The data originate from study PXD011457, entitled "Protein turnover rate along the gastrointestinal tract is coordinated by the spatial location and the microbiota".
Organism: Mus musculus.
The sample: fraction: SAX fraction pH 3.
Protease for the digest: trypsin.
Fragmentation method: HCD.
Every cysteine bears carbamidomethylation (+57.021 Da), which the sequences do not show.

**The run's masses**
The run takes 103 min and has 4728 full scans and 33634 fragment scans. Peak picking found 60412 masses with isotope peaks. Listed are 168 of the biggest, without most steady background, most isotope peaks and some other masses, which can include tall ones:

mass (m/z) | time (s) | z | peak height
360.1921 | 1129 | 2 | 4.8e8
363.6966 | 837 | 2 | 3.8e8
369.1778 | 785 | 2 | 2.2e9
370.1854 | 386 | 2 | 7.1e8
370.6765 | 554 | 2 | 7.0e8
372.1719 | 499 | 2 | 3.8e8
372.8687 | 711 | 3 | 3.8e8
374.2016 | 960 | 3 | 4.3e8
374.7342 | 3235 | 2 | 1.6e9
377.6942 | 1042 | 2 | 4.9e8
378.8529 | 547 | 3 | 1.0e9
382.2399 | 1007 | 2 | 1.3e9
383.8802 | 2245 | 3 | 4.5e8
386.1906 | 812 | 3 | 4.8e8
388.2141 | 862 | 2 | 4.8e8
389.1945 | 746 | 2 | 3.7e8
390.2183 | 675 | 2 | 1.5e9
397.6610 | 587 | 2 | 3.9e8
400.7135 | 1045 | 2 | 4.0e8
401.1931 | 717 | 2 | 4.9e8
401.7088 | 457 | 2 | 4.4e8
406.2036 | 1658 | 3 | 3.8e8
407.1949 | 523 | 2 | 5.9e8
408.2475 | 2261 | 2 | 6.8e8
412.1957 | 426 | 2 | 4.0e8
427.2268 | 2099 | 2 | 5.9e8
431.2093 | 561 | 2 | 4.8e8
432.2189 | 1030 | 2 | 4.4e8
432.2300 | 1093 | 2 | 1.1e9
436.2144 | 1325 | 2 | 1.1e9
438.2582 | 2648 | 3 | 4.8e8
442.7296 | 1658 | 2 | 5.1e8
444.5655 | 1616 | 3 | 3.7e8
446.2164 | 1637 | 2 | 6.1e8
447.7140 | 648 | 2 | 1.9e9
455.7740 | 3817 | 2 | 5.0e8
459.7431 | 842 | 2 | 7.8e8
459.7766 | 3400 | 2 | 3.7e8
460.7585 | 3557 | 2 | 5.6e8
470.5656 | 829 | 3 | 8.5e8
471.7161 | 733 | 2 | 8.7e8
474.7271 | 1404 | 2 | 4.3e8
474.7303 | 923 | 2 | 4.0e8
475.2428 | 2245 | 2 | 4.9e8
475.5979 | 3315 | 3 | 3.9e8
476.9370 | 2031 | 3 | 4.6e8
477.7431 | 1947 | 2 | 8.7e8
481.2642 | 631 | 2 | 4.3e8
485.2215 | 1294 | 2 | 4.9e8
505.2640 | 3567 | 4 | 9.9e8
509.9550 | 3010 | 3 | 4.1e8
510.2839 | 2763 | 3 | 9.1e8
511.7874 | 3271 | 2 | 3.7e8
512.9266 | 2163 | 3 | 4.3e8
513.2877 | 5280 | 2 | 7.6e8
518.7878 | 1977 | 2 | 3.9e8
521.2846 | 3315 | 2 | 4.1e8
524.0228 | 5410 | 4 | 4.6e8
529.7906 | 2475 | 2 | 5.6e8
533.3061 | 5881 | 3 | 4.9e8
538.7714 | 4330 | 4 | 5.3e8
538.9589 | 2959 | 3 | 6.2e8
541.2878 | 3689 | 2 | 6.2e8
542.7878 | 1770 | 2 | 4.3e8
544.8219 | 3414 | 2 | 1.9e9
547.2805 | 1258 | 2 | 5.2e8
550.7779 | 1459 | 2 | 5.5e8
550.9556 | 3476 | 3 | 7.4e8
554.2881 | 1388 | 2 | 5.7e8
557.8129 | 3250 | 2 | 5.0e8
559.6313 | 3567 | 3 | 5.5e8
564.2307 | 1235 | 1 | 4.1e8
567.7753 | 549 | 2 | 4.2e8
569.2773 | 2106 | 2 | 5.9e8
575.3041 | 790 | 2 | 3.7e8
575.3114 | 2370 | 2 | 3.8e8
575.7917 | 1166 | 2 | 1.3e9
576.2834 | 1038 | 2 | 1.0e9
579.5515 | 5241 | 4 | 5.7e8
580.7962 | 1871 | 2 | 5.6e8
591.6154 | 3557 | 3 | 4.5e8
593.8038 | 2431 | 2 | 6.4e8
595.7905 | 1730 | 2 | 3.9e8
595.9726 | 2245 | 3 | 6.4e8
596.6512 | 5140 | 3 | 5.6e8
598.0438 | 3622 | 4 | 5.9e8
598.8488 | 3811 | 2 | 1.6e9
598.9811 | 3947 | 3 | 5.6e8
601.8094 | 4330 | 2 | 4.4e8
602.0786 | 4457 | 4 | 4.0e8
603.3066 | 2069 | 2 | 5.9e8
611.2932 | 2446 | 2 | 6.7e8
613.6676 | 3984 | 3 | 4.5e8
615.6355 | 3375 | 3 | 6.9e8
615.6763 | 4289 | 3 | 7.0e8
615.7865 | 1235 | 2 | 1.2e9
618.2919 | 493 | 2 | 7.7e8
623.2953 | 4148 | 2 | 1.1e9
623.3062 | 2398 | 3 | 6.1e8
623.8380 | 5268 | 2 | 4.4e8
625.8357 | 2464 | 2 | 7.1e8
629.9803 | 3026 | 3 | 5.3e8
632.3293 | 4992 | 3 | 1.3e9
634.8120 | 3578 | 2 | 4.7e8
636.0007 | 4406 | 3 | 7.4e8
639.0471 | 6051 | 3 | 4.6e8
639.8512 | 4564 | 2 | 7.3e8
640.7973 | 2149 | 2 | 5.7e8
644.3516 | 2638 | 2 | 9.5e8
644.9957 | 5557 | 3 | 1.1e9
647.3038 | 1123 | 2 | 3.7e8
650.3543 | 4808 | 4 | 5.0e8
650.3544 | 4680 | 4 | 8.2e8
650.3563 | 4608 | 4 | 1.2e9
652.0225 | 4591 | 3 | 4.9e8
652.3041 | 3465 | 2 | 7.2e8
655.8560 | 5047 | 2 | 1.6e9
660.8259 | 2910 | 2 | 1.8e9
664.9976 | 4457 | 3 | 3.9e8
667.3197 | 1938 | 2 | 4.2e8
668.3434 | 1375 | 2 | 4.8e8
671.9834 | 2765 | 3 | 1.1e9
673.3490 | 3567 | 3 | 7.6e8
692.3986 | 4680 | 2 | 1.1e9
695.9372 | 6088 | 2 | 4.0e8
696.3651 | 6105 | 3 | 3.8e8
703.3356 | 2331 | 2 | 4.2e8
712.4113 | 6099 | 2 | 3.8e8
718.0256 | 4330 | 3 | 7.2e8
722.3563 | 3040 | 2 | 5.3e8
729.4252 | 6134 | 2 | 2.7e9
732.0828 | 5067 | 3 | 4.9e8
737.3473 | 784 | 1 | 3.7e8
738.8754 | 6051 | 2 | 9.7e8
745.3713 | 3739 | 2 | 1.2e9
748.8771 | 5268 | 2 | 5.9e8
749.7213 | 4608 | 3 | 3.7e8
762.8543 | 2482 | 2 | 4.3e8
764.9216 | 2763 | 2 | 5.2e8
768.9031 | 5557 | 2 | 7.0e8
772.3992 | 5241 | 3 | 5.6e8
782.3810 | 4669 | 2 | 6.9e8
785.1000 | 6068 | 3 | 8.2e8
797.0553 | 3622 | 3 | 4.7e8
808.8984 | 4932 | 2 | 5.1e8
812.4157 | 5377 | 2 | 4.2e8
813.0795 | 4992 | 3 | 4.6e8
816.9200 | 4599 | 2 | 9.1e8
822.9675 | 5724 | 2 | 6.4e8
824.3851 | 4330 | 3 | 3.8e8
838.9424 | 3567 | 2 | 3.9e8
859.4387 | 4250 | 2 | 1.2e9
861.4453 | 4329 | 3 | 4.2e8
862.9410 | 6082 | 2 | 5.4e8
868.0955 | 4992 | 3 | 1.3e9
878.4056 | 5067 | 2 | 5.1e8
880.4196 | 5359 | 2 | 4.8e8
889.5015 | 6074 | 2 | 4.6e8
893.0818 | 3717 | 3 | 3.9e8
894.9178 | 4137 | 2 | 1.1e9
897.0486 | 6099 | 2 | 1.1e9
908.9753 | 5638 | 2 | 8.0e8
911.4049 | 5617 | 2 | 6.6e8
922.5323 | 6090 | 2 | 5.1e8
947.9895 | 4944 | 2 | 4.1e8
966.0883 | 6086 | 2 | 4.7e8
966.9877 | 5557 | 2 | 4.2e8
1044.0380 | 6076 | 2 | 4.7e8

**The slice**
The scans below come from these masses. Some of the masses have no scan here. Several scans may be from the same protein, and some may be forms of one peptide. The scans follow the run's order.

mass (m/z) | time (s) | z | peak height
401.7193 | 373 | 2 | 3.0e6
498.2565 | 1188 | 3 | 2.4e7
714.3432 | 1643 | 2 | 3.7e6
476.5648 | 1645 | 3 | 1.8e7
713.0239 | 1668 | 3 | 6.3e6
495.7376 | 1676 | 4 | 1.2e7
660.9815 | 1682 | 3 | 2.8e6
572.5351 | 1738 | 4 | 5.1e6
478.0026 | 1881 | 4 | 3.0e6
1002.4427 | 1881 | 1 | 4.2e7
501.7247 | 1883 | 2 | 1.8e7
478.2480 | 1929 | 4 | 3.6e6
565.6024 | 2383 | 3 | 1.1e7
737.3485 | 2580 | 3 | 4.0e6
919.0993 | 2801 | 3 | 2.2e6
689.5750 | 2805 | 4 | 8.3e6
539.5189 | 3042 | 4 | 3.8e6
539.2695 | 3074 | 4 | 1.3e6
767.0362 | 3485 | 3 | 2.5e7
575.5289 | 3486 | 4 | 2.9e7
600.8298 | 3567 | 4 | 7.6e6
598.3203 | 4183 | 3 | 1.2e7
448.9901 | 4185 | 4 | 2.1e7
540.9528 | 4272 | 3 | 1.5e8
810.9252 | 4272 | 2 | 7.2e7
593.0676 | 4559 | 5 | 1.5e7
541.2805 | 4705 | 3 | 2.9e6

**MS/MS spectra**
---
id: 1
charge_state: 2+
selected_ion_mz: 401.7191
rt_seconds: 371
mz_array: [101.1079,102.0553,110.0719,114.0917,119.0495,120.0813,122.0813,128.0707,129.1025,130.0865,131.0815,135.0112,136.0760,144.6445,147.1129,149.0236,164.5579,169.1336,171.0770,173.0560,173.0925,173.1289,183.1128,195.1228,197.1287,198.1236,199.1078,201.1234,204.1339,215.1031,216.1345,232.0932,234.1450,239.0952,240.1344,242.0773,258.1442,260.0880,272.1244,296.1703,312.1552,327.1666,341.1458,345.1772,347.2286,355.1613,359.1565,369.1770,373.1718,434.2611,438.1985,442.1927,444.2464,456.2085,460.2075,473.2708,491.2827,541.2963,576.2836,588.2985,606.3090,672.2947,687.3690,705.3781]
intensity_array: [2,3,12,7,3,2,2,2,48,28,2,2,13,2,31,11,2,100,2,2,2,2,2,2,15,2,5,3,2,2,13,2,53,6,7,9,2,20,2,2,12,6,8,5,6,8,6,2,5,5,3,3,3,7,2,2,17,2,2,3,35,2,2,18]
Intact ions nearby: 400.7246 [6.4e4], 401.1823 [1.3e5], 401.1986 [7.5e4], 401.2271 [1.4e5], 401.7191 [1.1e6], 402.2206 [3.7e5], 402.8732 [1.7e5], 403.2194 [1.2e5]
Putative IDs:
- (-17.03)-QSLGSLSK (0.99)
From: Olfactory receptor (Or4f52, Q7TQY8)
Assignments: immonium K (101.1079), y_1-H2O (129.1025), y_1-NH3 (130.0865), y_1 (147.1129), a_2 (171.0770), y_2-H2O (216.1345), y_2 (234.1450), internal-SLG-H2O (240.1344), internal-SLG (258.1442), b_3 (312.1552), internal-SLGS (345.1772), y_3 (347.2286), b_4 (369.1770), y_4 (434.2611), b_5-H2O (438.1985), b_5 (456.2085), y_5-H2O (473.2708), y_5 (491.2827)

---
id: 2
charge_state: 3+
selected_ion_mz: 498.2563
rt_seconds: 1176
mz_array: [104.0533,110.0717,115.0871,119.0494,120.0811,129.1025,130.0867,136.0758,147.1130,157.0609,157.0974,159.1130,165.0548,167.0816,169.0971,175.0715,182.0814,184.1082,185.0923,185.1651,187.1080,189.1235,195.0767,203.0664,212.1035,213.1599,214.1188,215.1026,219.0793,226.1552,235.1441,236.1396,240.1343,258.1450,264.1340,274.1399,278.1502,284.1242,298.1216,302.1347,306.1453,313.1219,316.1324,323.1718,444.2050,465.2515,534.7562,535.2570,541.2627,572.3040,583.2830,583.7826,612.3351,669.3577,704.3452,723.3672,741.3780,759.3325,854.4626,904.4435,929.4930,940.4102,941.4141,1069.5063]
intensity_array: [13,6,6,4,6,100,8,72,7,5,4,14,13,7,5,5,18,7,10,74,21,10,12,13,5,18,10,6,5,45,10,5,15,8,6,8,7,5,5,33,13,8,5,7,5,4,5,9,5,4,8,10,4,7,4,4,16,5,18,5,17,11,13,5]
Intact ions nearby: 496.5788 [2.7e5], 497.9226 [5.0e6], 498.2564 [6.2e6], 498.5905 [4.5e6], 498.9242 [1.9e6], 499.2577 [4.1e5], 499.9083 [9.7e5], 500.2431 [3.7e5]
Putative IDs: unassigned

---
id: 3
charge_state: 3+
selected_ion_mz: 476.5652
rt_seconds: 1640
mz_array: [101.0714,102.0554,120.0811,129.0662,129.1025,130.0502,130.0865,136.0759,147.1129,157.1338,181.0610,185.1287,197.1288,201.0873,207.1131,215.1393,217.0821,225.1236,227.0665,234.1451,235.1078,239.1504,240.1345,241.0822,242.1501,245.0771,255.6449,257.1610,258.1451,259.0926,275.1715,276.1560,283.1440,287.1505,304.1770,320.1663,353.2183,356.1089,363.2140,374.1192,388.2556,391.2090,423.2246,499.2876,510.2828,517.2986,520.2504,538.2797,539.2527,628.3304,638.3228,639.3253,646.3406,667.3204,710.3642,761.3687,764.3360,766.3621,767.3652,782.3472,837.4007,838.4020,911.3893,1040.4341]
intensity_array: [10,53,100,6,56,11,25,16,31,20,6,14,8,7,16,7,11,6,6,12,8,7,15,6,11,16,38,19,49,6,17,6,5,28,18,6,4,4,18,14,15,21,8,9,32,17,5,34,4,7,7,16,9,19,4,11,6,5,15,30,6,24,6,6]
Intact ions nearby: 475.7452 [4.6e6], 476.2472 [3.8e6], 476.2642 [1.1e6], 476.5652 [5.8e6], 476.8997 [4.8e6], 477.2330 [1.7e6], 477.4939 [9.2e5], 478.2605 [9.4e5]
Putative IDs:
- FRSFEDEEIQK (0.99)
From: A-kinase anchor protein 8 (Akap8, Q9DBR0)
Assignments: immonium Q (101.0714), immonium E (102.0554), immonium F (120.0811), y_1-H2O (129.1025), y_1-NH3 (130.0865), y_1 (147.1129), internal-SF-CO (207.1131), internal-ED-CO (217.0821), internal-ED-H2O (227.0665), internal-SF (235.1078), internal-EE-H2O (241.0822), internal-IQ (242.1501), internal-ED (245.0771), y_2-H2O (257.1610), y_2-NH3 (258.1451), internal-EE (259.0926), y_2 (275.1715), b_2-NH3 (287.1505), b_2 (304.1770), internal-EDE-H2O (356.1089), a_3 (363.2140), internal-EDE (374.1192), y_3 (388.2556), b_3 (391.2090), y_4-H2O (499.2876), a_4 (510.2828), y_4 (517.2986), internal-RSFE (520.2504), b_4 (538.2797), y_5-H2O (628.3304), a_5 (639.3253), y_5 (646.3406), b_5 (667.3204), y_6 (761.3687), b_6-H2O (764.3360), b_6 (782.3472), b_7 (911.3893), b_8 (1040.4341)

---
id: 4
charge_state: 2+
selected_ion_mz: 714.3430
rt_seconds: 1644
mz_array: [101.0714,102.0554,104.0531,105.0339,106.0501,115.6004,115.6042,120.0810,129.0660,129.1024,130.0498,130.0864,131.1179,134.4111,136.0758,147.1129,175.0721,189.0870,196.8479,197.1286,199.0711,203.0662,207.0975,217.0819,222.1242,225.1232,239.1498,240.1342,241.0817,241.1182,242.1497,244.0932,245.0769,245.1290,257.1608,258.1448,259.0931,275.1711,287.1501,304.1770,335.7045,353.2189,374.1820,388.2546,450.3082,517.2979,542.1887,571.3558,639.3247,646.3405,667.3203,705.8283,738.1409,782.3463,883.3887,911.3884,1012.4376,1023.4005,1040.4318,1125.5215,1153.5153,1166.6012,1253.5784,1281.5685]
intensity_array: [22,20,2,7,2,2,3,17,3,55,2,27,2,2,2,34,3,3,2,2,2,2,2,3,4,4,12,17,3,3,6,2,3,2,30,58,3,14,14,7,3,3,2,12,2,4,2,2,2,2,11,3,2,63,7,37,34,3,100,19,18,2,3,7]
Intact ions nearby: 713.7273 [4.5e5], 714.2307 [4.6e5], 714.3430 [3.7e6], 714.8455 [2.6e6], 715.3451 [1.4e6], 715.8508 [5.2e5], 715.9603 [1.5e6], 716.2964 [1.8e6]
Same neutral mass as scan 3, in a different charge state and at about the same time. The peaks in common include scan 3's b_6, b_7, b_8, y_1, y_2, y_3, y_4 and y_5.
Putative IDs:
- FRSFEDEEIQK (0.99)
From: A-kinase anchor protein 8 (Akap8, Q9DBR0)
Assignments: immonium Q (101.0714), immonium E (102.0554), immonium F (120.0810), y_1-H2O (129.1024), y_1-NH3 (130.0864), y_1 (147.1129), internal-ED-CO (217.0819), internal-EE-H2O (241.0817), internal-IQ (242.1497), internal-ED (245.0769), y_2-H2O (257.1608), y_2-NH3 (258.1448), internal-EE (259.0931), y_2 (275.1711), b_2-NH3 (287.1501), b_2 (304.1770), b_3-NH3 (374.1820), y_3 (388.2546), y_4 (517.2979), a_5 (639.3247), y_5 (646.3405), b_5 (667.3203), precursor-NH3^2 (705.8283), b_6 (782.3463), a_7 (883.3887), b_7 (911.3884), a_8 (1012.4376), b_8-NH3 (1023.4005), b_8 (1040.4318), a_9 (1125.5215), b_9 (1153.5153), a_10 (1253.5784), b_10 (1281.5685)

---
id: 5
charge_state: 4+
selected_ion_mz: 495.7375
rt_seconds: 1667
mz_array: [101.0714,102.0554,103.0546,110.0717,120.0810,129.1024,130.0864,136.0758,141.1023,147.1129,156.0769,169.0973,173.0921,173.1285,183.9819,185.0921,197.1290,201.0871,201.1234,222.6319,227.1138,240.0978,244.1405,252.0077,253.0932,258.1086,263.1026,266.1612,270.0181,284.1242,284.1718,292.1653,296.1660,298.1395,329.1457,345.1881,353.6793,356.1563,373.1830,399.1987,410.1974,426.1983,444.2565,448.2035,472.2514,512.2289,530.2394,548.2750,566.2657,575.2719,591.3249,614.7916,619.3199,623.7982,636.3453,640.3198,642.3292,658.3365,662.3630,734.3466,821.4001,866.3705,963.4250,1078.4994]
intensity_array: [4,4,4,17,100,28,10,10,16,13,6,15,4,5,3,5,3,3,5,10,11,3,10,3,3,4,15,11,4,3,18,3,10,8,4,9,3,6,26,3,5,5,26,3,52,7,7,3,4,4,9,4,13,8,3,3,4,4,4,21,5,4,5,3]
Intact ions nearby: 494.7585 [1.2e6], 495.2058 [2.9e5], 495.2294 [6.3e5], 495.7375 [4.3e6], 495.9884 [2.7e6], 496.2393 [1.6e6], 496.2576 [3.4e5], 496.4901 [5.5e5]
Putative IDs:
- SREVFDPAEQYKMDHK (0.99)
From: Caspase-6 (Casp6, O08738)
Assignments: immonium Q (101.0714), immonium E (102.0554), immonium H (110.0717), immonium F (120.0810), y_1-H2O (129.1024), y_1-NH3 (130.0864), immonium Y (136.0758), internal-PA-CO (141.1023), y_1 (147.1129), internal-PA (169.0973), internal-AE-CO (173.0921), internal-AE (201.0871), b_2-NH3 (227.1138), internal-EQ-H2O (240.0978), b_2 (244.1405), internal-DH (253.0932), internal-EQ (258.1086), internal-FD (263.1026), y_2-H2O (266.1612), internal-DPA (284.1242), y_2 (284.1718), internal-YK (292.1653), internal-PAE (298.1395), internal-AEQ (329.1457), a_3 (345.1881), b_3-NH3 (356.1563), b_3 (373.1830), y_3 (399.1987), internal-PAEQ (426.1983), a_4 (444.2565), b_4 (472.2514), y_4-H2O (512.2289), y_4 (530.2394), y_9^2 (575.2719), a_5 (591.3249), y_10-H2O^2 (614.7916), b_5 (619.3199), y_10^2 (623.7982), y_5-H2O (640.3198), y_5 (658.3365), b_6 (734.3466), y_6 (821.4001), y_8 (1078.4994)

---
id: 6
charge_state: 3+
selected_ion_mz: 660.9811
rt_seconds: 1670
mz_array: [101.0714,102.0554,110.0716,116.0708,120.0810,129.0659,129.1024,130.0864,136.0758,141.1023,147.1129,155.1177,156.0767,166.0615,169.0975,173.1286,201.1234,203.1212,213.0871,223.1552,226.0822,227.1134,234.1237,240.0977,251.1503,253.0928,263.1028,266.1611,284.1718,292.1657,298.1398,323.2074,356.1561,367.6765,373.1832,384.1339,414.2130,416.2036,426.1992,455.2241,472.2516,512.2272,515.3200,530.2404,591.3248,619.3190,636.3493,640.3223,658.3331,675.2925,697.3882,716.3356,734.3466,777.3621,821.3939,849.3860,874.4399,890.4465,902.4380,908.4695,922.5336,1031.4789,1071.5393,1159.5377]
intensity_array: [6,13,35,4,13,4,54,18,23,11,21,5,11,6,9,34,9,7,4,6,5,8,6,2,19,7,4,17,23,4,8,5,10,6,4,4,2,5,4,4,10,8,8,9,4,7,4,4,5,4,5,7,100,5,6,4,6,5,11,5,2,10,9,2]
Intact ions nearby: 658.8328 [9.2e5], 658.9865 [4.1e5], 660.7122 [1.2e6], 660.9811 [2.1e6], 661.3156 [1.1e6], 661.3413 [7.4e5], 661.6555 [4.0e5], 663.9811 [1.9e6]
Putative IDs:
- SREVFDPAEQYKMDHK selected as M+1 (0.99)
From: Caspase-6 (Casp6, O08738)
Assignments: immonium Q (101.0714), immonium E (102.0554), immonium H (110.0716), immonium F (120.0810), y_1-H2O (129.1024), y_1-NH3 (130.0864), immonium Y (136.0758), internal-PA-CO (141.1023), y_1 (147.1129), internal-PA (169.0975), internal-DP (213.0871), b_2-NH3 (227.1134), internal-DH (253.0928), internal-FD (263.1028), y_2-H2O (266.1611), y_2 (284.1718), internal-YK (292.1657), internal-PAE (298.1398), b_3-NH3 (356.1561), b_6^2 (367.6765), b_3 (373.1832), internal-MDH (384.1339), b_7^2 (416.2036), internal-PAEQ (426.1992), b_4-NH3 (455.2241), b_4 (472.2516), y_4-H2O (512.2272), y_4 (530.2404), a_5 (591.3248), b_5 (619.3190), y_5-H2O (640.3223), y_5 (658.3331), b_6-H2O (716.3356), b_6 (734.3466), y_6 (821.3939), a_8 (874.4399), b_8 (902.4380), b_9 (1031.4789), b_10 (1159.5377)

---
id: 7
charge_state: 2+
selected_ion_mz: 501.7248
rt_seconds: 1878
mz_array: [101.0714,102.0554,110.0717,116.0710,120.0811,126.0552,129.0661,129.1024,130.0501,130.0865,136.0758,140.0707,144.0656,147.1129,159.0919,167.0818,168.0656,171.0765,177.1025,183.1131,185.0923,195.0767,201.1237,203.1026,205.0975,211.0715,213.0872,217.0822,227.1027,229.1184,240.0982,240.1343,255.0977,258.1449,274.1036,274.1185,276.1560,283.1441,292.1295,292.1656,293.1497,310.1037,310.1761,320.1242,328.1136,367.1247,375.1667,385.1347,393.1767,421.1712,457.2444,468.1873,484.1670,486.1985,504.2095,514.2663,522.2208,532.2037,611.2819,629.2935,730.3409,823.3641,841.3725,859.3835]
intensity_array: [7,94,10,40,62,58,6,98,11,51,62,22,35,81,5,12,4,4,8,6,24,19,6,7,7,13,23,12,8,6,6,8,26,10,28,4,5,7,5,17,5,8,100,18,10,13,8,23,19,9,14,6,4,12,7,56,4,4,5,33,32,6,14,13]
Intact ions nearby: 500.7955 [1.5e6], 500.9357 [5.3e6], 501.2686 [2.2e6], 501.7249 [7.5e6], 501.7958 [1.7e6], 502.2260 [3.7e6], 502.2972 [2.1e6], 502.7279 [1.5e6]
Putative IDs:
- (+42.01)-TETDGFYK (0.99)
From: Caspase-6 (Casp6, O08738)
Assignments: immonium E (102.0554), a_1 (116.0710), immonium F (120.0811), y_1-H2O (129.1024), y_1-NH3 (130.0865), immonium Y (136.0758), b_1 (144.0656), y_1 (147.1129), internal-GF-CO (177.1025), internal-GF (205.0975), internal-TD (217.0822), b_2-H2O (255.0977), internal-TDG (274.1036), y_2-H2O (292.1656), y_2-NH3 (293.1497), y_2 (310.1761), internal-DGF (320.1242), internal-TDGF (421.1712), y_3 (457.2444), y_4 (514.2663), y_5-H2O (611.2819), y_5 (629.2935), y_6 (730.3409), y_7-H2O (841.3725), y_7 (859.3835)

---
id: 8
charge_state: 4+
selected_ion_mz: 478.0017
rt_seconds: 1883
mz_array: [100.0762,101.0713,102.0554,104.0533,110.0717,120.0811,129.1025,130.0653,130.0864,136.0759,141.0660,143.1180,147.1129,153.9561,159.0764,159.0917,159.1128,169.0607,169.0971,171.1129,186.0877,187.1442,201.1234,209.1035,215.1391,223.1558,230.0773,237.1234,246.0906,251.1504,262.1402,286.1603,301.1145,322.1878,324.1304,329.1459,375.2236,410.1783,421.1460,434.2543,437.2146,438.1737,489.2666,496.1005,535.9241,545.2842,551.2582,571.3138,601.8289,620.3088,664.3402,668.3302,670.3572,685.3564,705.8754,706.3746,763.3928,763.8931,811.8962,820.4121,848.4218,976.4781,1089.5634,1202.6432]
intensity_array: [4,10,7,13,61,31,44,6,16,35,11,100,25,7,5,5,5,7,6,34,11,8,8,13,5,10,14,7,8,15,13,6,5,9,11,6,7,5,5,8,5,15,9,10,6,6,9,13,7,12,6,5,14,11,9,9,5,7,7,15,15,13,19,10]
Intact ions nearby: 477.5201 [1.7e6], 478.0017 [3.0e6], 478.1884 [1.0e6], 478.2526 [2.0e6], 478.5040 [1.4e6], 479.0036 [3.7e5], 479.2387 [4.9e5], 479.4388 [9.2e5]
Putative IDs:
- VAVNDAHLLQYNHRMK (0.99)
From: Galectin-3 (Lgals3, P16110)
Assignments: immonium Q (101.0713), immonium M (104.0533), immonium H (110.0717), y_1-H2O (129.1025), y_1-NH3 (130.0864), immonium Y (136.0759), a_2 (143.1180), y_1 (147.1129), b_2 (171.1129), internal-AH (209.1035), internal-HL-CO (223.1558), internal-ND (230.0773), internal-HL (251.1504), y_4^2 (286.1603), internal-NDA (301.1145), internal-AHL (322.1878), internal-DAH (324.1304), internal-VND (329.1459), y_3 (434.2543), internal-DAHL (437.2146), internal-NDAH (438.1737), y_8^2 (545.2842), y_4 (571.3138), y_9^2 (601.8289), y_5-NH3 (668.3302), y_10^2 (670.3572), y_5 (685.3564), y_11^2 (705.8754), y_11^2+i (706.3746), y_12^2 (763.3928), y_12^2+i (763.8931), y_13-NH3^2 (811.8962), y_13^2 (820.4121), y_6 (848.4218), y_7 (976.4781), y_8 (1089.5634), y_9 (1202.6432)

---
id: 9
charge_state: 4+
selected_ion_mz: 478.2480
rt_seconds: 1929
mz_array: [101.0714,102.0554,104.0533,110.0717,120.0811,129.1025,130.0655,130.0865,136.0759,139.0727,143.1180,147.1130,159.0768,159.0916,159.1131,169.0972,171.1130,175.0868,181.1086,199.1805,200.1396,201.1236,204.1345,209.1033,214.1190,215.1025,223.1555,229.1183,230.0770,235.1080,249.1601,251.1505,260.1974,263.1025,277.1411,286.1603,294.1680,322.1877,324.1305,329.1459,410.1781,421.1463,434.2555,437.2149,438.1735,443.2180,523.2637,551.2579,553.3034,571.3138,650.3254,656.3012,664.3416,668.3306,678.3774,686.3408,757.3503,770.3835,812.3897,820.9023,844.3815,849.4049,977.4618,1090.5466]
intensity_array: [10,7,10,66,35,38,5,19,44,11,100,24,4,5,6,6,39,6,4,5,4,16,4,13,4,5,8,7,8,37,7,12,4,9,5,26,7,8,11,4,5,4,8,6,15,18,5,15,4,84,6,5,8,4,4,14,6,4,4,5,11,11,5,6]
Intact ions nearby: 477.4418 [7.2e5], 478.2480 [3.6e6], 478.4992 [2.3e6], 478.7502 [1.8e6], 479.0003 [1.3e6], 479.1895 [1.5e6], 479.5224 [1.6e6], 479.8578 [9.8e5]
Against scan 8, this peptide measures about 0.99 Da heavier. Recurring here: that scan's b_2, y_1, y_3, y_4 and y_4^2. Moved by the same mass, divided by the ion's charge: that scan's y_5 to 686.3408, y_6 to 849.4049, y_7 to 977.4618, y_8 to 1090.5466, y_13^2 to 820.9023.
Putative IDs:
- VAVNDAHLLQYN(+0.98)HRMK (0.99)
From: Galectin-3 (Lgals3, P16110)
Assignments: immonium Q (101.0714), immonium M (104.0533), immonium H (110.0717), y_1-H2O (129.1025), y_1-NH3 (130.0865), immonium Y (136.0759), a_2 (143.1180), y_1 (147.1130), b_2 (171.1130), internal-AH-CO (181.1086), internal-AH (209.1033), internal-VN (214.1190), internal-HL-CO (223.1555), internal-ND (230.0770), internal-HL (251.1505), y_4^2 (286.1603), internal-HR (294.1680), internal-AHL (322.1877), internal-DAH (324.1305), internal-VND (329.1459), y_3 (434.2555), internal-DAHL (437.2149), internal-NDAH (438.1735), y_4-H2O (553.3034), y_4 (571.3138), y_5 (686.3408), y_13-NH3^2 (812.3897), y_13^2 (820.9023), y_6 (849.4049), y_7 (977.4618), y_8 (1090.5466)

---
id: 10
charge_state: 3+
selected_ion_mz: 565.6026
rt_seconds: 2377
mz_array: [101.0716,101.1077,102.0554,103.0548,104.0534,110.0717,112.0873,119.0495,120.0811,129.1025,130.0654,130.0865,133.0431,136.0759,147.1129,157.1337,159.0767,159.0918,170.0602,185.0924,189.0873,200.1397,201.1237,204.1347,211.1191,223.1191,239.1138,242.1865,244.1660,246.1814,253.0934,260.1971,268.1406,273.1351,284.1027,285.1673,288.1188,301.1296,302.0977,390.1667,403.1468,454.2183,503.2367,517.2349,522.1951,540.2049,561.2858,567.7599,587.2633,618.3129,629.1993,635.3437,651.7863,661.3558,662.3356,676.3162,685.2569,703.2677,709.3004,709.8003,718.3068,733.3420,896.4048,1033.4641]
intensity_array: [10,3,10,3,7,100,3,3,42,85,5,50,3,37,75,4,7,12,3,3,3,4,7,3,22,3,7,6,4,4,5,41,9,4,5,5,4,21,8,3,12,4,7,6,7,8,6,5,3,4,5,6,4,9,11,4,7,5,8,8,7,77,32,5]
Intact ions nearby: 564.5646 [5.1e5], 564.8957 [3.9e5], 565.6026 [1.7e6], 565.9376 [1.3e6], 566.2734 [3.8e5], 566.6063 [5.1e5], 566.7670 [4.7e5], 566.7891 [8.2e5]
Putative IDs: unidentified

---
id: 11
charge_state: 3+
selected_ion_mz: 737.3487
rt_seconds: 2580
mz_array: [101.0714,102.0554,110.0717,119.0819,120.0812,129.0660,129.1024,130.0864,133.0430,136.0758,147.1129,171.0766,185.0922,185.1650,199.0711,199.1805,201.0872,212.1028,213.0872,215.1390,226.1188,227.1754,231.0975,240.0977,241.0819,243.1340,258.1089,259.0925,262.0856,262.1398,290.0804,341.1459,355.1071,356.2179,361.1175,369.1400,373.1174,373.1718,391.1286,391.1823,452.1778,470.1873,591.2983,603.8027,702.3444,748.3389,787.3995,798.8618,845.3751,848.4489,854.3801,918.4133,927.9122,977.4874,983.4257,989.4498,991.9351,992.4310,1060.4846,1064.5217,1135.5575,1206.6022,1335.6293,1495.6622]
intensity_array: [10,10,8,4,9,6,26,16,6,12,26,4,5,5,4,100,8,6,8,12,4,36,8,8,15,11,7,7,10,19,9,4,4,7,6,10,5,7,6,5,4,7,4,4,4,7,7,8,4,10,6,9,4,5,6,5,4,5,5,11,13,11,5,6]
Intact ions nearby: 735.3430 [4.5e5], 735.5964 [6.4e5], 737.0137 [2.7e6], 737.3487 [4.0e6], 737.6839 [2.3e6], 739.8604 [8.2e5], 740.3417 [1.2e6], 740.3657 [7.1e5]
Putative IDs:
- LLEEQTCEAASETRSIEDK selected as M+1 (0.98)
From: A-kinase anchor protein 8 (Akap8, Q9DBR0)
Assignments: immonium Q (101.0714), immonium E (102.0554), y_1-H2O (129.1024), y_1-NH3 (130.0864), immonium C(cam) (133.0430), y_1 (147.1129), a_2 (199.1805), internal-EA (201.0872), internal-ET-H2O (213.0872), internal-LE-CO (215.1390), b_2 (227.1754), internal-ET (231.0975), internal-EQ-H2O (240.0977), internal-EE-H2O (241.0819), internal-LE (243.1340), internal-EQ (258.1089), internal-EE (259.0925), internal-TC (262.0856), y_2 (262.1398), internal-CE (290.0804), b_3 (356.2179), internal-CEA (361.1175), internal-TCE-H2O (373.1174), y_3-H2O (373.1718), internal-TCE (391.1286), y_3 (391.1823), y_5 (591.2983), y_11^2 (603.8027), y_13^2 (748.3389), y_14^2 (798.8618), y_7 (848.4489), y_15-NH3^2 (854.3801), y_16-H2O^2 (918.4133), y_8 (977.4874), y_17-NH3^2 (983.4257), y_17^2 (991.9351), y_17^2+i (992.4310), y_9 (1064.5217), y_10 (1135.5575), y_11 (1206.6022), y_12 (1335.6293), y_13 (1495.6622)

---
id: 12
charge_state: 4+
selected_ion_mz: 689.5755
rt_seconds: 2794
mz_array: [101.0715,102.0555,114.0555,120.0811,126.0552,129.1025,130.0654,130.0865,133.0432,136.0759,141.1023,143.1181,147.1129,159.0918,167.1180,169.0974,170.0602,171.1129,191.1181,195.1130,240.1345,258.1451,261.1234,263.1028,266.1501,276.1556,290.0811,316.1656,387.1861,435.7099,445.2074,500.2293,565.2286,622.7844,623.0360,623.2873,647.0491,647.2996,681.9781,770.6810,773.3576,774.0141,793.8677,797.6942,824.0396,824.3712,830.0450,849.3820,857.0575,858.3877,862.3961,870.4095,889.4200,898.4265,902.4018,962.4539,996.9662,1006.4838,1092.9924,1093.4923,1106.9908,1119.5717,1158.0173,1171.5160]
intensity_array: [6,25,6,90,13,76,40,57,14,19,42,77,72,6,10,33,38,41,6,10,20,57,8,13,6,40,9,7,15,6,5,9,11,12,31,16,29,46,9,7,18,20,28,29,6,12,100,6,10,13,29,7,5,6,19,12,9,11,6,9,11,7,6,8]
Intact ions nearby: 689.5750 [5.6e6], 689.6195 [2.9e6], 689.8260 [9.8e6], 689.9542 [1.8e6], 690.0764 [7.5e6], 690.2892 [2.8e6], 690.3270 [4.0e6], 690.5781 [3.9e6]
Putative IDs:
- VAPPAFEGRDEPYTRQFTQCEEK (0.90)
From: a variant or close relative of Calcium-activated chloride channel regulator 4A (Clca4a, Q6Q473)
Assignments: immonium Q (101.0715), immonium E (102.0555), immonium F (120.0811), y_1-H2O (129.1025), y_1-NH3 (130.0865), immonium C(cam) (133.0432), immonium Y (136.0759), internal-AP-CO (141.1023), a_2 (143.1181), y_1 (147.1129), internal-PP-CO (167.1180), internal-AP (169.0974), b_2 (171.1129), internal-PP (195.1130), y_2-H2O (258.1451), internal-PY (261.1234), internal-APP (266.1501), y_2 (276.1556), internal-CE (290.0811), internal-PAF (316.1656), y_3-H2O (387.1861), internal-PAFE (445.2074), y_4 (565.2286), y_20^4 (622.7844), y_20^4+i (623.0360), y_20^4+2i (623.2873), y_21^4 (647.0491), y_21^4+i (647.2996), y_16^3 (681.9781), y_18^3 (774.0141), y_12^2 (793.8677), y_19^3 (797.6942), y_20^3 (830.0450), y_13-H2O^2 (849.3820), y_13^2 (858.3877), y_21^3 (862.3961)

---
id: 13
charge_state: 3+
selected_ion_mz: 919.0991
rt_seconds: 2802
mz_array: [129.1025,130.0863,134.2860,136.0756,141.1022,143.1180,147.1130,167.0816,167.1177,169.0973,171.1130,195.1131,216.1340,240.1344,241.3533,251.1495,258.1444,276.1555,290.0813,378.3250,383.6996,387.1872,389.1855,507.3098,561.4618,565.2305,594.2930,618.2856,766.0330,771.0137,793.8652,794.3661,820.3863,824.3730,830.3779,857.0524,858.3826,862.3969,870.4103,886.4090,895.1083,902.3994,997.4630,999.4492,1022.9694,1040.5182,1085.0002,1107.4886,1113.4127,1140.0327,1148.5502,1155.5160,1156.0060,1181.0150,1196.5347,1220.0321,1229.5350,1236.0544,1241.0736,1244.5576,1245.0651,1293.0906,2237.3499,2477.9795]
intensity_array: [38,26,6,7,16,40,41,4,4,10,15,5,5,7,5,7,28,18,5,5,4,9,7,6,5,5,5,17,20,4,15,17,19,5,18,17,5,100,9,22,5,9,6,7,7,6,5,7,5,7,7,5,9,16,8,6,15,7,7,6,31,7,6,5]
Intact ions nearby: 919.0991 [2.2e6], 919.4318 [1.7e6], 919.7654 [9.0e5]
The same neutral mass as scan 12, at another charge and at about the same time. The peaks in common include scan 12's b_2, y_1, y_2, y_4, y_12^2, y_13^2 and y_21^3.
Putative IDs:
- VAPPAFEGRDEPYTRQFTQCEEK (0.90)
From: a variant or close relative of Calcium-activated chloride channel regulator 4A (Clca4a, Q6Q473)
Assignments: y_1-H2O (129.1025), y_1-NH3 (130.0863), immonium Y (136.0756), a_2 (143.1180), y_1 (147.1130), b_2 (171.1130), y_2-H2O (258.1444), y_2 (276.1555), y_3-H2O (387.1872), y_4 (565.2305), y_12^2 (793.8652), y_12^2+i (794.3661), y_13^2 (858.3826), y_21^3 (862.3969), b_10 (1040.5182), y_20-NH3^2 (1236.0544), y_20^2 (1244.5576), y_21^2 (1293.0906)

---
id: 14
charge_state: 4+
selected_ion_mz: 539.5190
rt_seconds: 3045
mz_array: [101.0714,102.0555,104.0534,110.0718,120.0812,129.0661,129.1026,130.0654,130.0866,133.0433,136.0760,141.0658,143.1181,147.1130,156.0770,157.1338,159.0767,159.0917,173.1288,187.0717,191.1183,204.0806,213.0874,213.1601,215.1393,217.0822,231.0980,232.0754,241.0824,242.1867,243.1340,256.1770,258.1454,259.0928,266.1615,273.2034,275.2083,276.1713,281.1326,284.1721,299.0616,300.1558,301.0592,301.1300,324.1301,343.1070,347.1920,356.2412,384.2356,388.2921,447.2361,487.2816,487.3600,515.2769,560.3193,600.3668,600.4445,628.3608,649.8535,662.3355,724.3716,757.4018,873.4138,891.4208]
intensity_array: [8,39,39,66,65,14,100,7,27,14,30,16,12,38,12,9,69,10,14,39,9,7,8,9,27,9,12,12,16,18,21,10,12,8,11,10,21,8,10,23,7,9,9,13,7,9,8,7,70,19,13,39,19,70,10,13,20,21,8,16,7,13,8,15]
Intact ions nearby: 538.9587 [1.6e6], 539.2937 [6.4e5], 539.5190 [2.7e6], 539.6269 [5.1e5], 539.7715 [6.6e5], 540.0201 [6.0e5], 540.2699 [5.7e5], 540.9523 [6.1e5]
Putative IDs:
- RVQMLECAFKESDIYHK selected as M+1 (0.99)
From: ATP-binding cassette sub-family G member 5 (Abcg5, Q99PE8)
Assignments: immonium Q (101.0714), immonium E (102.0555), immonium M (104.0534), immonium H (110.0718), immonium F (120.0812), y_1-H2O (129.1026), y_1-NH3 (130.0866), immonium C(cam) (133.0433), immonium Y (136.0760), y_1 (147.1130), internal-CA-CO (204.0806), internal-LE-CO (215.1393), internal-ES (217.0822), internal-CA (232.0754), internal-LE (243.1340), b_2 (256.1770), b_4^2 (258.1454), y_2-H2O (266.1615), internal-FK (276.1713), y_2 (284.1721), internal-YH (301.1300), a_3 (356.2412), b_3 (384.2356), y_3 (447.2361), a_4 (487.2816), b_4 (515.2769), y_4 (560.3193), a_5 (600.3668), b_5 (628.3608), b_6 (757.4018), y_7-H2O (873.4138), y_7 (891.4208)

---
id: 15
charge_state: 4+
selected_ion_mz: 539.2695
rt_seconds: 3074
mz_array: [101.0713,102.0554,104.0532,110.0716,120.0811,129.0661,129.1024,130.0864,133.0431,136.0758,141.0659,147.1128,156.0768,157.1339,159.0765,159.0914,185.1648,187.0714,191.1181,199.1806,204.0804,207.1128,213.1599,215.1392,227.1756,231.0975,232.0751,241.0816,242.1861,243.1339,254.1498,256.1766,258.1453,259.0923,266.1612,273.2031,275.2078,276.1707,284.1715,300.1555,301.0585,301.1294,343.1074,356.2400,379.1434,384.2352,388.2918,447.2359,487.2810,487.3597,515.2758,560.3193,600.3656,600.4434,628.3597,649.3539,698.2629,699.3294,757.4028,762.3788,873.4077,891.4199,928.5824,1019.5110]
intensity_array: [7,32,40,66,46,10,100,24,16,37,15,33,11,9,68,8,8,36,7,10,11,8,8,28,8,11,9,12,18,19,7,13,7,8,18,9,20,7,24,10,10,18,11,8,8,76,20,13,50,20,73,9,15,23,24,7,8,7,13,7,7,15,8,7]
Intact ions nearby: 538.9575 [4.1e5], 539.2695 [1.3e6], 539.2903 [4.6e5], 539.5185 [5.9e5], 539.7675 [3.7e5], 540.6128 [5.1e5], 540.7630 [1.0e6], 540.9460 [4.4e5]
Putative IDs:
- RVQMLECAFKESDIYHK (0.99)
From: ATP-binding cassette sub-family G member 5 (Abcg5, Q99PE8)
Assignments: immonium Q (101.0713), immonium E (102.0554), immonium M (104.0532), immonium H (110.0716), b_2-NH3^2 (120.0811), y_1-H2O (129.1024), y_1-NH3 (130.0864), immonium C(cam) (133.0431), immonium Y (136.0758), y_1 (147.1128), internal-CA-CO (204.0804), internal-LE-CO (215.1392), internal-CA (232.0751), internal-LE (243.1339), b_2 (256.1766), internal-KE (258.1453), y_2-H2O (266.1612), internal-FK (276.1707), y_2 (284.1715), internal-YH (301.1294), a_3 (356.2400), internal-CAF (379.1434), b_3 (384.2352), y_3 (447.2359), a_4 (487.2810), b_4 (515.2758), y_4 (560.3193), a_5 (600.3656), b_5 (628.3597), y_11^2 (699.3294), b_6 (757.4028), y_6 (762.3788), y_7-H2O (873.4077), y_7 (891.4199), y_8 (1019.5110)

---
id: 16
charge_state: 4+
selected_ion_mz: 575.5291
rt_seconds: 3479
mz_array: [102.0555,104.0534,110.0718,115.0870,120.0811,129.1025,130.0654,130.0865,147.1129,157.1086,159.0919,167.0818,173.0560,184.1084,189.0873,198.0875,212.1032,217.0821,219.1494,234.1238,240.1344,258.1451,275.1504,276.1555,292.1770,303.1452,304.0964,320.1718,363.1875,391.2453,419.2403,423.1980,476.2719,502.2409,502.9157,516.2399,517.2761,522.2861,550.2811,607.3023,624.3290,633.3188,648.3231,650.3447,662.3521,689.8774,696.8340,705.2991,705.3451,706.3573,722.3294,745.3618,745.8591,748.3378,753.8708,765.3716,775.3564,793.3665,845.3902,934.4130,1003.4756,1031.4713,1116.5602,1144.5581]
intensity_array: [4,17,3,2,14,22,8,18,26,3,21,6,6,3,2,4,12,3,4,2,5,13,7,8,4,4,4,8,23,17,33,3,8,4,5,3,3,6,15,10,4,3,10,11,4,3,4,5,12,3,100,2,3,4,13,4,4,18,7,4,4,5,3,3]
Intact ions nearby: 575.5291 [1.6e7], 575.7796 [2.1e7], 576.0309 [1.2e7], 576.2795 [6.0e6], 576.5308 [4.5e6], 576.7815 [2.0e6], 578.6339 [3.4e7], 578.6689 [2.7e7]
Putative IDs:
- RYVMGDAPNFDRSQWLSEK (0.99)
From: Glutathione S-transferase Mu 3 (Gstm3, P19639)
Assignments: immonium E (102.0555), immonium M (104.0534), immonium F (120.0811), y_1-H2O (129.1025), y_1-NH3 (130.0865), y_1 (147.1129), immonium W (159.0919), internal-GD (173.0560), internal-PN-CO (184.1084), internal-SE-CO (189.0873), internal-PN (212.1032), internal-SE (217.0821), y_2-H2O (258.1451), y_2 (276.1555), a_2 (292.1770), b_2-NH3 (303.1452), internal-MGD (304.0964), b_2 (320.1718), y_3 (363.1875), a_3 (391.2453), b_3 (419.2403), y_4 (476.2719), y_12^3 (502.9157), y_8^2 (517.2761), a_4 (522.2861), b_4 (550.2811), b_5 (607.3023), y_10^2 (648.3231), y_5 (662.3521), y_11-NH3^2 (696.8340), b_6-NH3 (705.2991), y_11^2 (705.3451), b_6 (722.3294), y_12-NH3^2 (745.3618), y_12-NH3^2+i (745.8591), y_12^2 (753.8708), a_7 (765.3716), b_7-H2O (775.3564), b_7 (793.3665), b_17-H2O^2 (1003.4756)

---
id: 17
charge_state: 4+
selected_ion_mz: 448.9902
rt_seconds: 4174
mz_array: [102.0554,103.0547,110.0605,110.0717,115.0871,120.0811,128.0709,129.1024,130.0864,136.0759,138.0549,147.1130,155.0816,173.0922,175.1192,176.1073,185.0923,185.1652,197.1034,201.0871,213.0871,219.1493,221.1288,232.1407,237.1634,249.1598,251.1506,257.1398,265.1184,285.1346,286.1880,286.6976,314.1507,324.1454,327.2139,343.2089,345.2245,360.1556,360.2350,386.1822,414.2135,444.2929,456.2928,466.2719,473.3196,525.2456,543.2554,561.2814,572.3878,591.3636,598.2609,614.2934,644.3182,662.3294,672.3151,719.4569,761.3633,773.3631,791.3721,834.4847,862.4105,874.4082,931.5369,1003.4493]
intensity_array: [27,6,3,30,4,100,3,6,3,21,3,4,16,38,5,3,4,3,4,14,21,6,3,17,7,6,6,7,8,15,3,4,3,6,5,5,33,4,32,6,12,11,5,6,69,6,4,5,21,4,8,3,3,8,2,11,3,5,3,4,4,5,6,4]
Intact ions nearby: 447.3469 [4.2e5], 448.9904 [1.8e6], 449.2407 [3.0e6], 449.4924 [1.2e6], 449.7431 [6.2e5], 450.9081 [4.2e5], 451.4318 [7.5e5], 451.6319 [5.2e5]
Putative IDs:
- AEYIHFTPDFVLGRK (0.99)
From: Calcium-activated chloride channel regulator 4A (Clca4a, Q6Q473)
Assignments: immonium E (102.0554), immonium H (110.0717), immonium F (120.0811), y_1-H2O (129.1024), y_1-NH3 (130.0864), immonium Y (136.0759), y_1 (147.1130), a_2 (173.0922), internal-PD-CO (185.0923), b_2 (201.0871), internal-PD (213.0871), y_4^2 (237.1634), internal-IH (251.1506), internal-HF-CO (257.1398), internal-HF (285.1346), y_2-NH3 (286.1880), y_5^2 (286.6976), internal-LGR (327.2139), y_3-NH3 (343.2089), internal-PDF (360.1556), y_3 (360.2350), internal-HFT (386.1822), internal-YIH (414.2135), y_4-NH3 (456.2928), y_8^2 (466.2719), y_4 (473.3196), internal-EYIH (543.2554), internal-YIHF (561.2814), y_5 (572.3878), b_5 (614.2934), y_6 (719.4569), b_6 (761.3633), y_7 (834.4847), b_7 (862.4105), y_8 (931.5369)

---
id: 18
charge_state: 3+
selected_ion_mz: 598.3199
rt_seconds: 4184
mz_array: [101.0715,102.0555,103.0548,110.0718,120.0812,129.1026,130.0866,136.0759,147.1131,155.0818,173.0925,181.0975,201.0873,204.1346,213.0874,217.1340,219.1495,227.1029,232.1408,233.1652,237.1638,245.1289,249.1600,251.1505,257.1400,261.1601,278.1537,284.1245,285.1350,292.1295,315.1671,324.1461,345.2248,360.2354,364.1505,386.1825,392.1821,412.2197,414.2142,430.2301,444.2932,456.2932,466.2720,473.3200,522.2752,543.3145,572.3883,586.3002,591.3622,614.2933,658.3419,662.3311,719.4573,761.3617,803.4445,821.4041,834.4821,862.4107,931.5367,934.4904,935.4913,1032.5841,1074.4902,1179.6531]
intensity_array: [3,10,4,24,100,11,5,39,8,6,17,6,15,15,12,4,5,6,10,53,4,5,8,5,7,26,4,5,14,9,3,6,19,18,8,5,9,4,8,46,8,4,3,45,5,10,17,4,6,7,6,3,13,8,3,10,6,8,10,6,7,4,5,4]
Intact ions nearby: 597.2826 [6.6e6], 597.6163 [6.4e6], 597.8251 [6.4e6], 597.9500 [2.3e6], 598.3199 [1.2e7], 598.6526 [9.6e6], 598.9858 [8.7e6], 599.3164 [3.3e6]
The same neutral mass as scan 17, in a different charge state and at about the same time. Shared peaks include that scan's y_3, y_4, y_4^2, y_5, y_6, y_7, y_8 and y_8^2.
Putative IDs:
- AEYIHFTPDFVLGRK (0.99)
From: Calcium-activated chloride channel regulator 4A (Clca4a, Q6Q473)
Assignments: immonium E (102.0555), immonium H (110.0718), immonium F (120.0812), y_1-H2O (129.1026), y_1-NH3 (130.0866), immonium Y (136.0759), y_1 (147.1131), a_2 (173.0925), b_2 (201.0873), internal-PD (213.0874), y_4^2 (237.1638), internal-IH (251.1505), internal-HF-CO (257.1400), internal-HF (285.1350), y_3 (360.2354), b_3 (364.1505), internal-HFT (386.1825), internal-YIH (414.2142), y_4-NH3 (456.2932), y_8^2 (466.2720), y_4 (473.3200), y_5 (572.3883), a_5 (586.3002), b_5 (614.2933), y_6 (719.4573), b_6 (761.3617), y_7 (834.4821), b_7 (862.4107), y_8 (931.5367), y_9 (1032.5841), b_9 (1074.4902), y_10 (1179.6531)

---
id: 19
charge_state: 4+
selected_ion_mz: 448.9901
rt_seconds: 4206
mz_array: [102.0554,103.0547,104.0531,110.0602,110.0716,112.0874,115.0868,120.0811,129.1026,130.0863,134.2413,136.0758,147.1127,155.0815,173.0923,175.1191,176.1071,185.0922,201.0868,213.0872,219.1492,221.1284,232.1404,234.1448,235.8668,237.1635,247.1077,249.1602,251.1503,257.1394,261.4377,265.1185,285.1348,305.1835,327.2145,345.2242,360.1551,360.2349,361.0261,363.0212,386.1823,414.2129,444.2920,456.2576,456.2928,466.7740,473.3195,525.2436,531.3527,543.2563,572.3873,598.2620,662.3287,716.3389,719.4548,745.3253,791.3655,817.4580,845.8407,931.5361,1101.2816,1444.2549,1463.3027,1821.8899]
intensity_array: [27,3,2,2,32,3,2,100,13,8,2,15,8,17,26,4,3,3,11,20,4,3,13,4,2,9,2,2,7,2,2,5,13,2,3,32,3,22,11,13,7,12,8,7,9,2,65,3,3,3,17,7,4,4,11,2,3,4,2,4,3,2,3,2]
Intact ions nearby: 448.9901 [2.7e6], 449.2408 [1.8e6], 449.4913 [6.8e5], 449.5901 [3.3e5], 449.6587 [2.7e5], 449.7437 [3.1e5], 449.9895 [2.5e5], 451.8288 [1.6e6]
Same precursor as scan 17. Recurring here: that scan's b_2, y_1, y_3, y_4, y_4^2, y_5, y_6 and y_8.
Putative IDs:
- AEYIHFTPDFVLGRK (0.99)
From: Calcium-activated chloride channel regulator 4A (Clca4a, Q6Q473)
Assignments: immonium E (102.0554), immonium H (110.0716), immonium R-NH3 (112.0874), immonium F (120.0811), y_1-H2O (129.1026), y_1-NH3 (130.0863), immonium Y (136.0758), y_1 (147.1127), a_2 (173.0923), internal-PD-CO (185.0922), b_2 (201.0868), internal-PD (213.0872), y_4^2 (237.1635), internal-IH (251.1503), internal-HF-CO (257.1394), internal-HF (285.1348), internal-LGR (327.2145), internal-PDF (360.1551), y_3 (360.2349), internal-HFT (386.1823), internal-YIH (414.2129), y_4-NH3 (456.2928), y_4 (473.3195), internal-EYIH (543.2563), y_5 (572.3873), y_6 (719.4548), y_7-NH3 (817.4580), y_8 (931.5361)

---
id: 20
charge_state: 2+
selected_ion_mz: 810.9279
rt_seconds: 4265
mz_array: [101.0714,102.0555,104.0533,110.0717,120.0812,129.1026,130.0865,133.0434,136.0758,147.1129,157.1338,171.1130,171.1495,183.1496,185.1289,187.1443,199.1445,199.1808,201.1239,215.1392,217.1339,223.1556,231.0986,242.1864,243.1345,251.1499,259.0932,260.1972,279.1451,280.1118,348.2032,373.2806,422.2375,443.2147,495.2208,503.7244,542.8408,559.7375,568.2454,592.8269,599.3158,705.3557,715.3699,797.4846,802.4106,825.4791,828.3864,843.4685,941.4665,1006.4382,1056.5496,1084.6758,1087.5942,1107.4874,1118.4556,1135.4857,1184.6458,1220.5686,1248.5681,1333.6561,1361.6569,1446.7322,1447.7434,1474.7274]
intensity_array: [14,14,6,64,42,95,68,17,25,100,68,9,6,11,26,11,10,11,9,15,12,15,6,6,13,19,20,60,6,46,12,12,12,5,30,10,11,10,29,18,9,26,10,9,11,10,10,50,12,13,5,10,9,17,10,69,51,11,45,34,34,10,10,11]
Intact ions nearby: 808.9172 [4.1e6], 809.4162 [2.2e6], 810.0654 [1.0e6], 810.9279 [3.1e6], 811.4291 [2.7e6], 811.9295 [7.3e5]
Putative IDs:
- CFNDLRAEELLLK (0.99)
From: Caspase-6 (Casp6, O08738)
Assignments: immonium E (102.0555), immonium F (120.0812), y_1-H2O (129.1026), y_1-NH3 (130.0865), a_1 (133.0434), y_1 (147.1129), internal-EL-CO (215.1392), internal-EE-CO (231.0986), y_2-H2O (242.1864), internal-EL (243.1345), internal-EE (259.0932), y_2 (260.1972), a_2 (280.1118), y_3 (373.2806), internal-AEEL (443.2147), b_8^2 (503.7244), y_9^2 (542.8408), b_9-NH3^2 (559.7375), b_9^2 (568.2454), y_7-H2O (797.4846), precursor-NH3^2 (802.4106), b_8 (1006.4382), y_9 (1084.6758), a_9 (1107.4874), b_9-NH3 (1118.4556), b_9 (1135.4857), a_10 (1220.5686), b_10 (1248.5681), a_11 (1333.6561), b_11 (1361.6569), b_12 (1474.7274)

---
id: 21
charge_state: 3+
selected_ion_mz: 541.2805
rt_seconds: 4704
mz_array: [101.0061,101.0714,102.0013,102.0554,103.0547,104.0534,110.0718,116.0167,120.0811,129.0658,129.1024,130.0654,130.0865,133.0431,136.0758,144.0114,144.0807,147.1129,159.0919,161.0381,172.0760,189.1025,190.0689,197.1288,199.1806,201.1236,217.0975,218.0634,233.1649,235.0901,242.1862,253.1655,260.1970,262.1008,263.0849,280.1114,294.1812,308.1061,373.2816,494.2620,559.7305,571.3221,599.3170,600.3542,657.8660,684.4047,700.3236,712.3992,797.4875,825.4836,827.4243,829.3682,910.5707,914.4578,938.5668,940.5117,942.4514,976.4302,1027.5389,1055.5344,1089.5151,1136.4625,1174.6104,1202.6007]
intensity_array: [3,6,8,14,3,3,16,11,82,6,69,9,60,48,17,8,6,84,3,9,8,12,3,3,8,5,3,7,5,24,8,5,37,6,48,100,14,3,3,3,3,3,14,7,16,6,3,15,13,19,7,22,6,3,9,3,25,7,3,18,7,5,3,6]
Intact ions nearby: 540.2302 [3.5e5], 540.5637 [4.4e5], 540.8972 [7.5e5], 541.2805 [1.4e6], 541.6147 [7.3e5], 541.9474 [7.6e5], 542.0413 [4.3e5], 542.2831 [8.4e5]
Compared with scan 20, the neutral mass is about 0.98 Da heavier. Shared peaks include scan 20's y_1, y_2 and y_3. Moved by the same mass: scan 20's b_9 to 1136.4625.
Putative IDs:
- CFN(+0.98)DLRAEELLLK (0.98)
From: Caspase-6 (Casp6, O08738)
Assignments: immonium E (102.0554), immonium F (120.0811), y_1-H2O (129.1024), y_1-NH3 (130.0865), a_1 (133.0431), y_1 (147.1129), y_2-H2O (242.1862), y_2 (260.1970), a_2 (280.1114), b_2 (308.1061), y_3 (373.2816), b_9-H2O^2 (559.7305), y_10^2 (600.3542), y_11^2 (657.8660), b_9 (1136.4625)

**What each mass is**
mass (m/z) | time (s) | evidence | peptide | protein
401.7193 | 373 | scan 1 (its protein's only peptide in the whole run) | (-17.03)-QSLGSLSK | Or4f52 (rests on one peptide)
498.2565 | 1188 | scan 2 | unlabelled | -
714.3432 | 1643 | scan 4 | FRSFEDEEIQK | Akap8
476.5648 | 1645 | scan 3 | FRSFEDEEIQK | Akap8
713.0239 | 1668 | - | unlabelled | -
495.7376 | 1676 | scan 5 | SREVFDPAEQYKMDHK | Casp6
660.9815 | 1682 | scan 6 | SREVFDPAEQYKMDHK selected as M+1 | Casp6
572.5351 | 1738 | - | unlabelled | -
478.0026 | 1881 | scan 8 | VAVNDAHLLQYNHRMK | Lgals3
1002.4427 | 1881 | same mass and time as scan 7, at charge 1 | (+42.01)-TETDGFYK | Casp6
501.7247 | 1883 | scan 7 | (+42.01)-TETDGFYK | Casp6
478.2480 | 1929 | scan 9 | VAVNDAHLLQYN(+0.98)HRMK | Lgals3
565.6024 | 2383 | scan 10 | unlabelled | -
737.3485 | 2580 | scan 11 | LLEEQTCEAASETRSIEDK selected as M+1 | Akap8
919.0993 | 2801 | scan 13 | VAPPAFEGRDEPYTRQFTQCEEK | a variant or close relative of Clca4a
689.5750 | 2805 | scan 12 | VAPPAFEGRDEPYTRQFTQCEEK | a variant or close relative of Clca4a
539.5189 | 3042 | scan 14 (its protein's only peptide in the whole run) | RVQMLECAFKESDIYHK selected as M+1 | Abcg5 (rests on one peptide)
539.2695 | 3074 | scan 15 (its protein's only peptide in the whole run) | RVQMLECAFKESDIYHK | Abcg5 (rests on one peptide)
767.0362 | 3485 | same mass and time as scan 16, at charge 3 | RYVMGDAPNFDRSQWLSEK | Gstm3
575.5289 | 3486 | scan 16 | RYVMGDAPNFDRSQWLSEK | Gstm3
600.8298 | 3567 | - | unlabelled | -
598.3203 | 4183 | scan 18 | AEYIHFTPDFVLGRK | Clca4a
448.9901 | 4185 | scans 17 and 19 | AEYIHFTPDFVLGRK | Clca4a
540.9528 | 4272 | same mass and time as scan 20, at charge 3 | CFNDLRAEELLLK | Casp6
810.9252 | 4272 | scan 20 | CFNDLRAEELLLK | Casp6
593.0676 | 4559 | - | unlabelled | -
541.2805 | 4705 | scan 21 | CFN(+0.98)DLRAEELLLK | Casp6

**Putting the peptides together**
- Scans 3, 4 and 11: 2 peptides of A-kinase anchor protein 8 (Akap8, Q9DBR0). These scans cover residues 394-404 and 620-638 of its 687 residues.
- Scans 5, 6, 7, 20 and 21: 3 peptides of Caspase-6 (Casp6, O08738). These scans cover residues 2-25 and 70-82 of its 276 residues.
- Scans 12, 13, 17, 18 and 19: 2 peptides of Calcium-activated chloride channel regulator 4A (Clca4a, Q6Q473) or of its close relatives.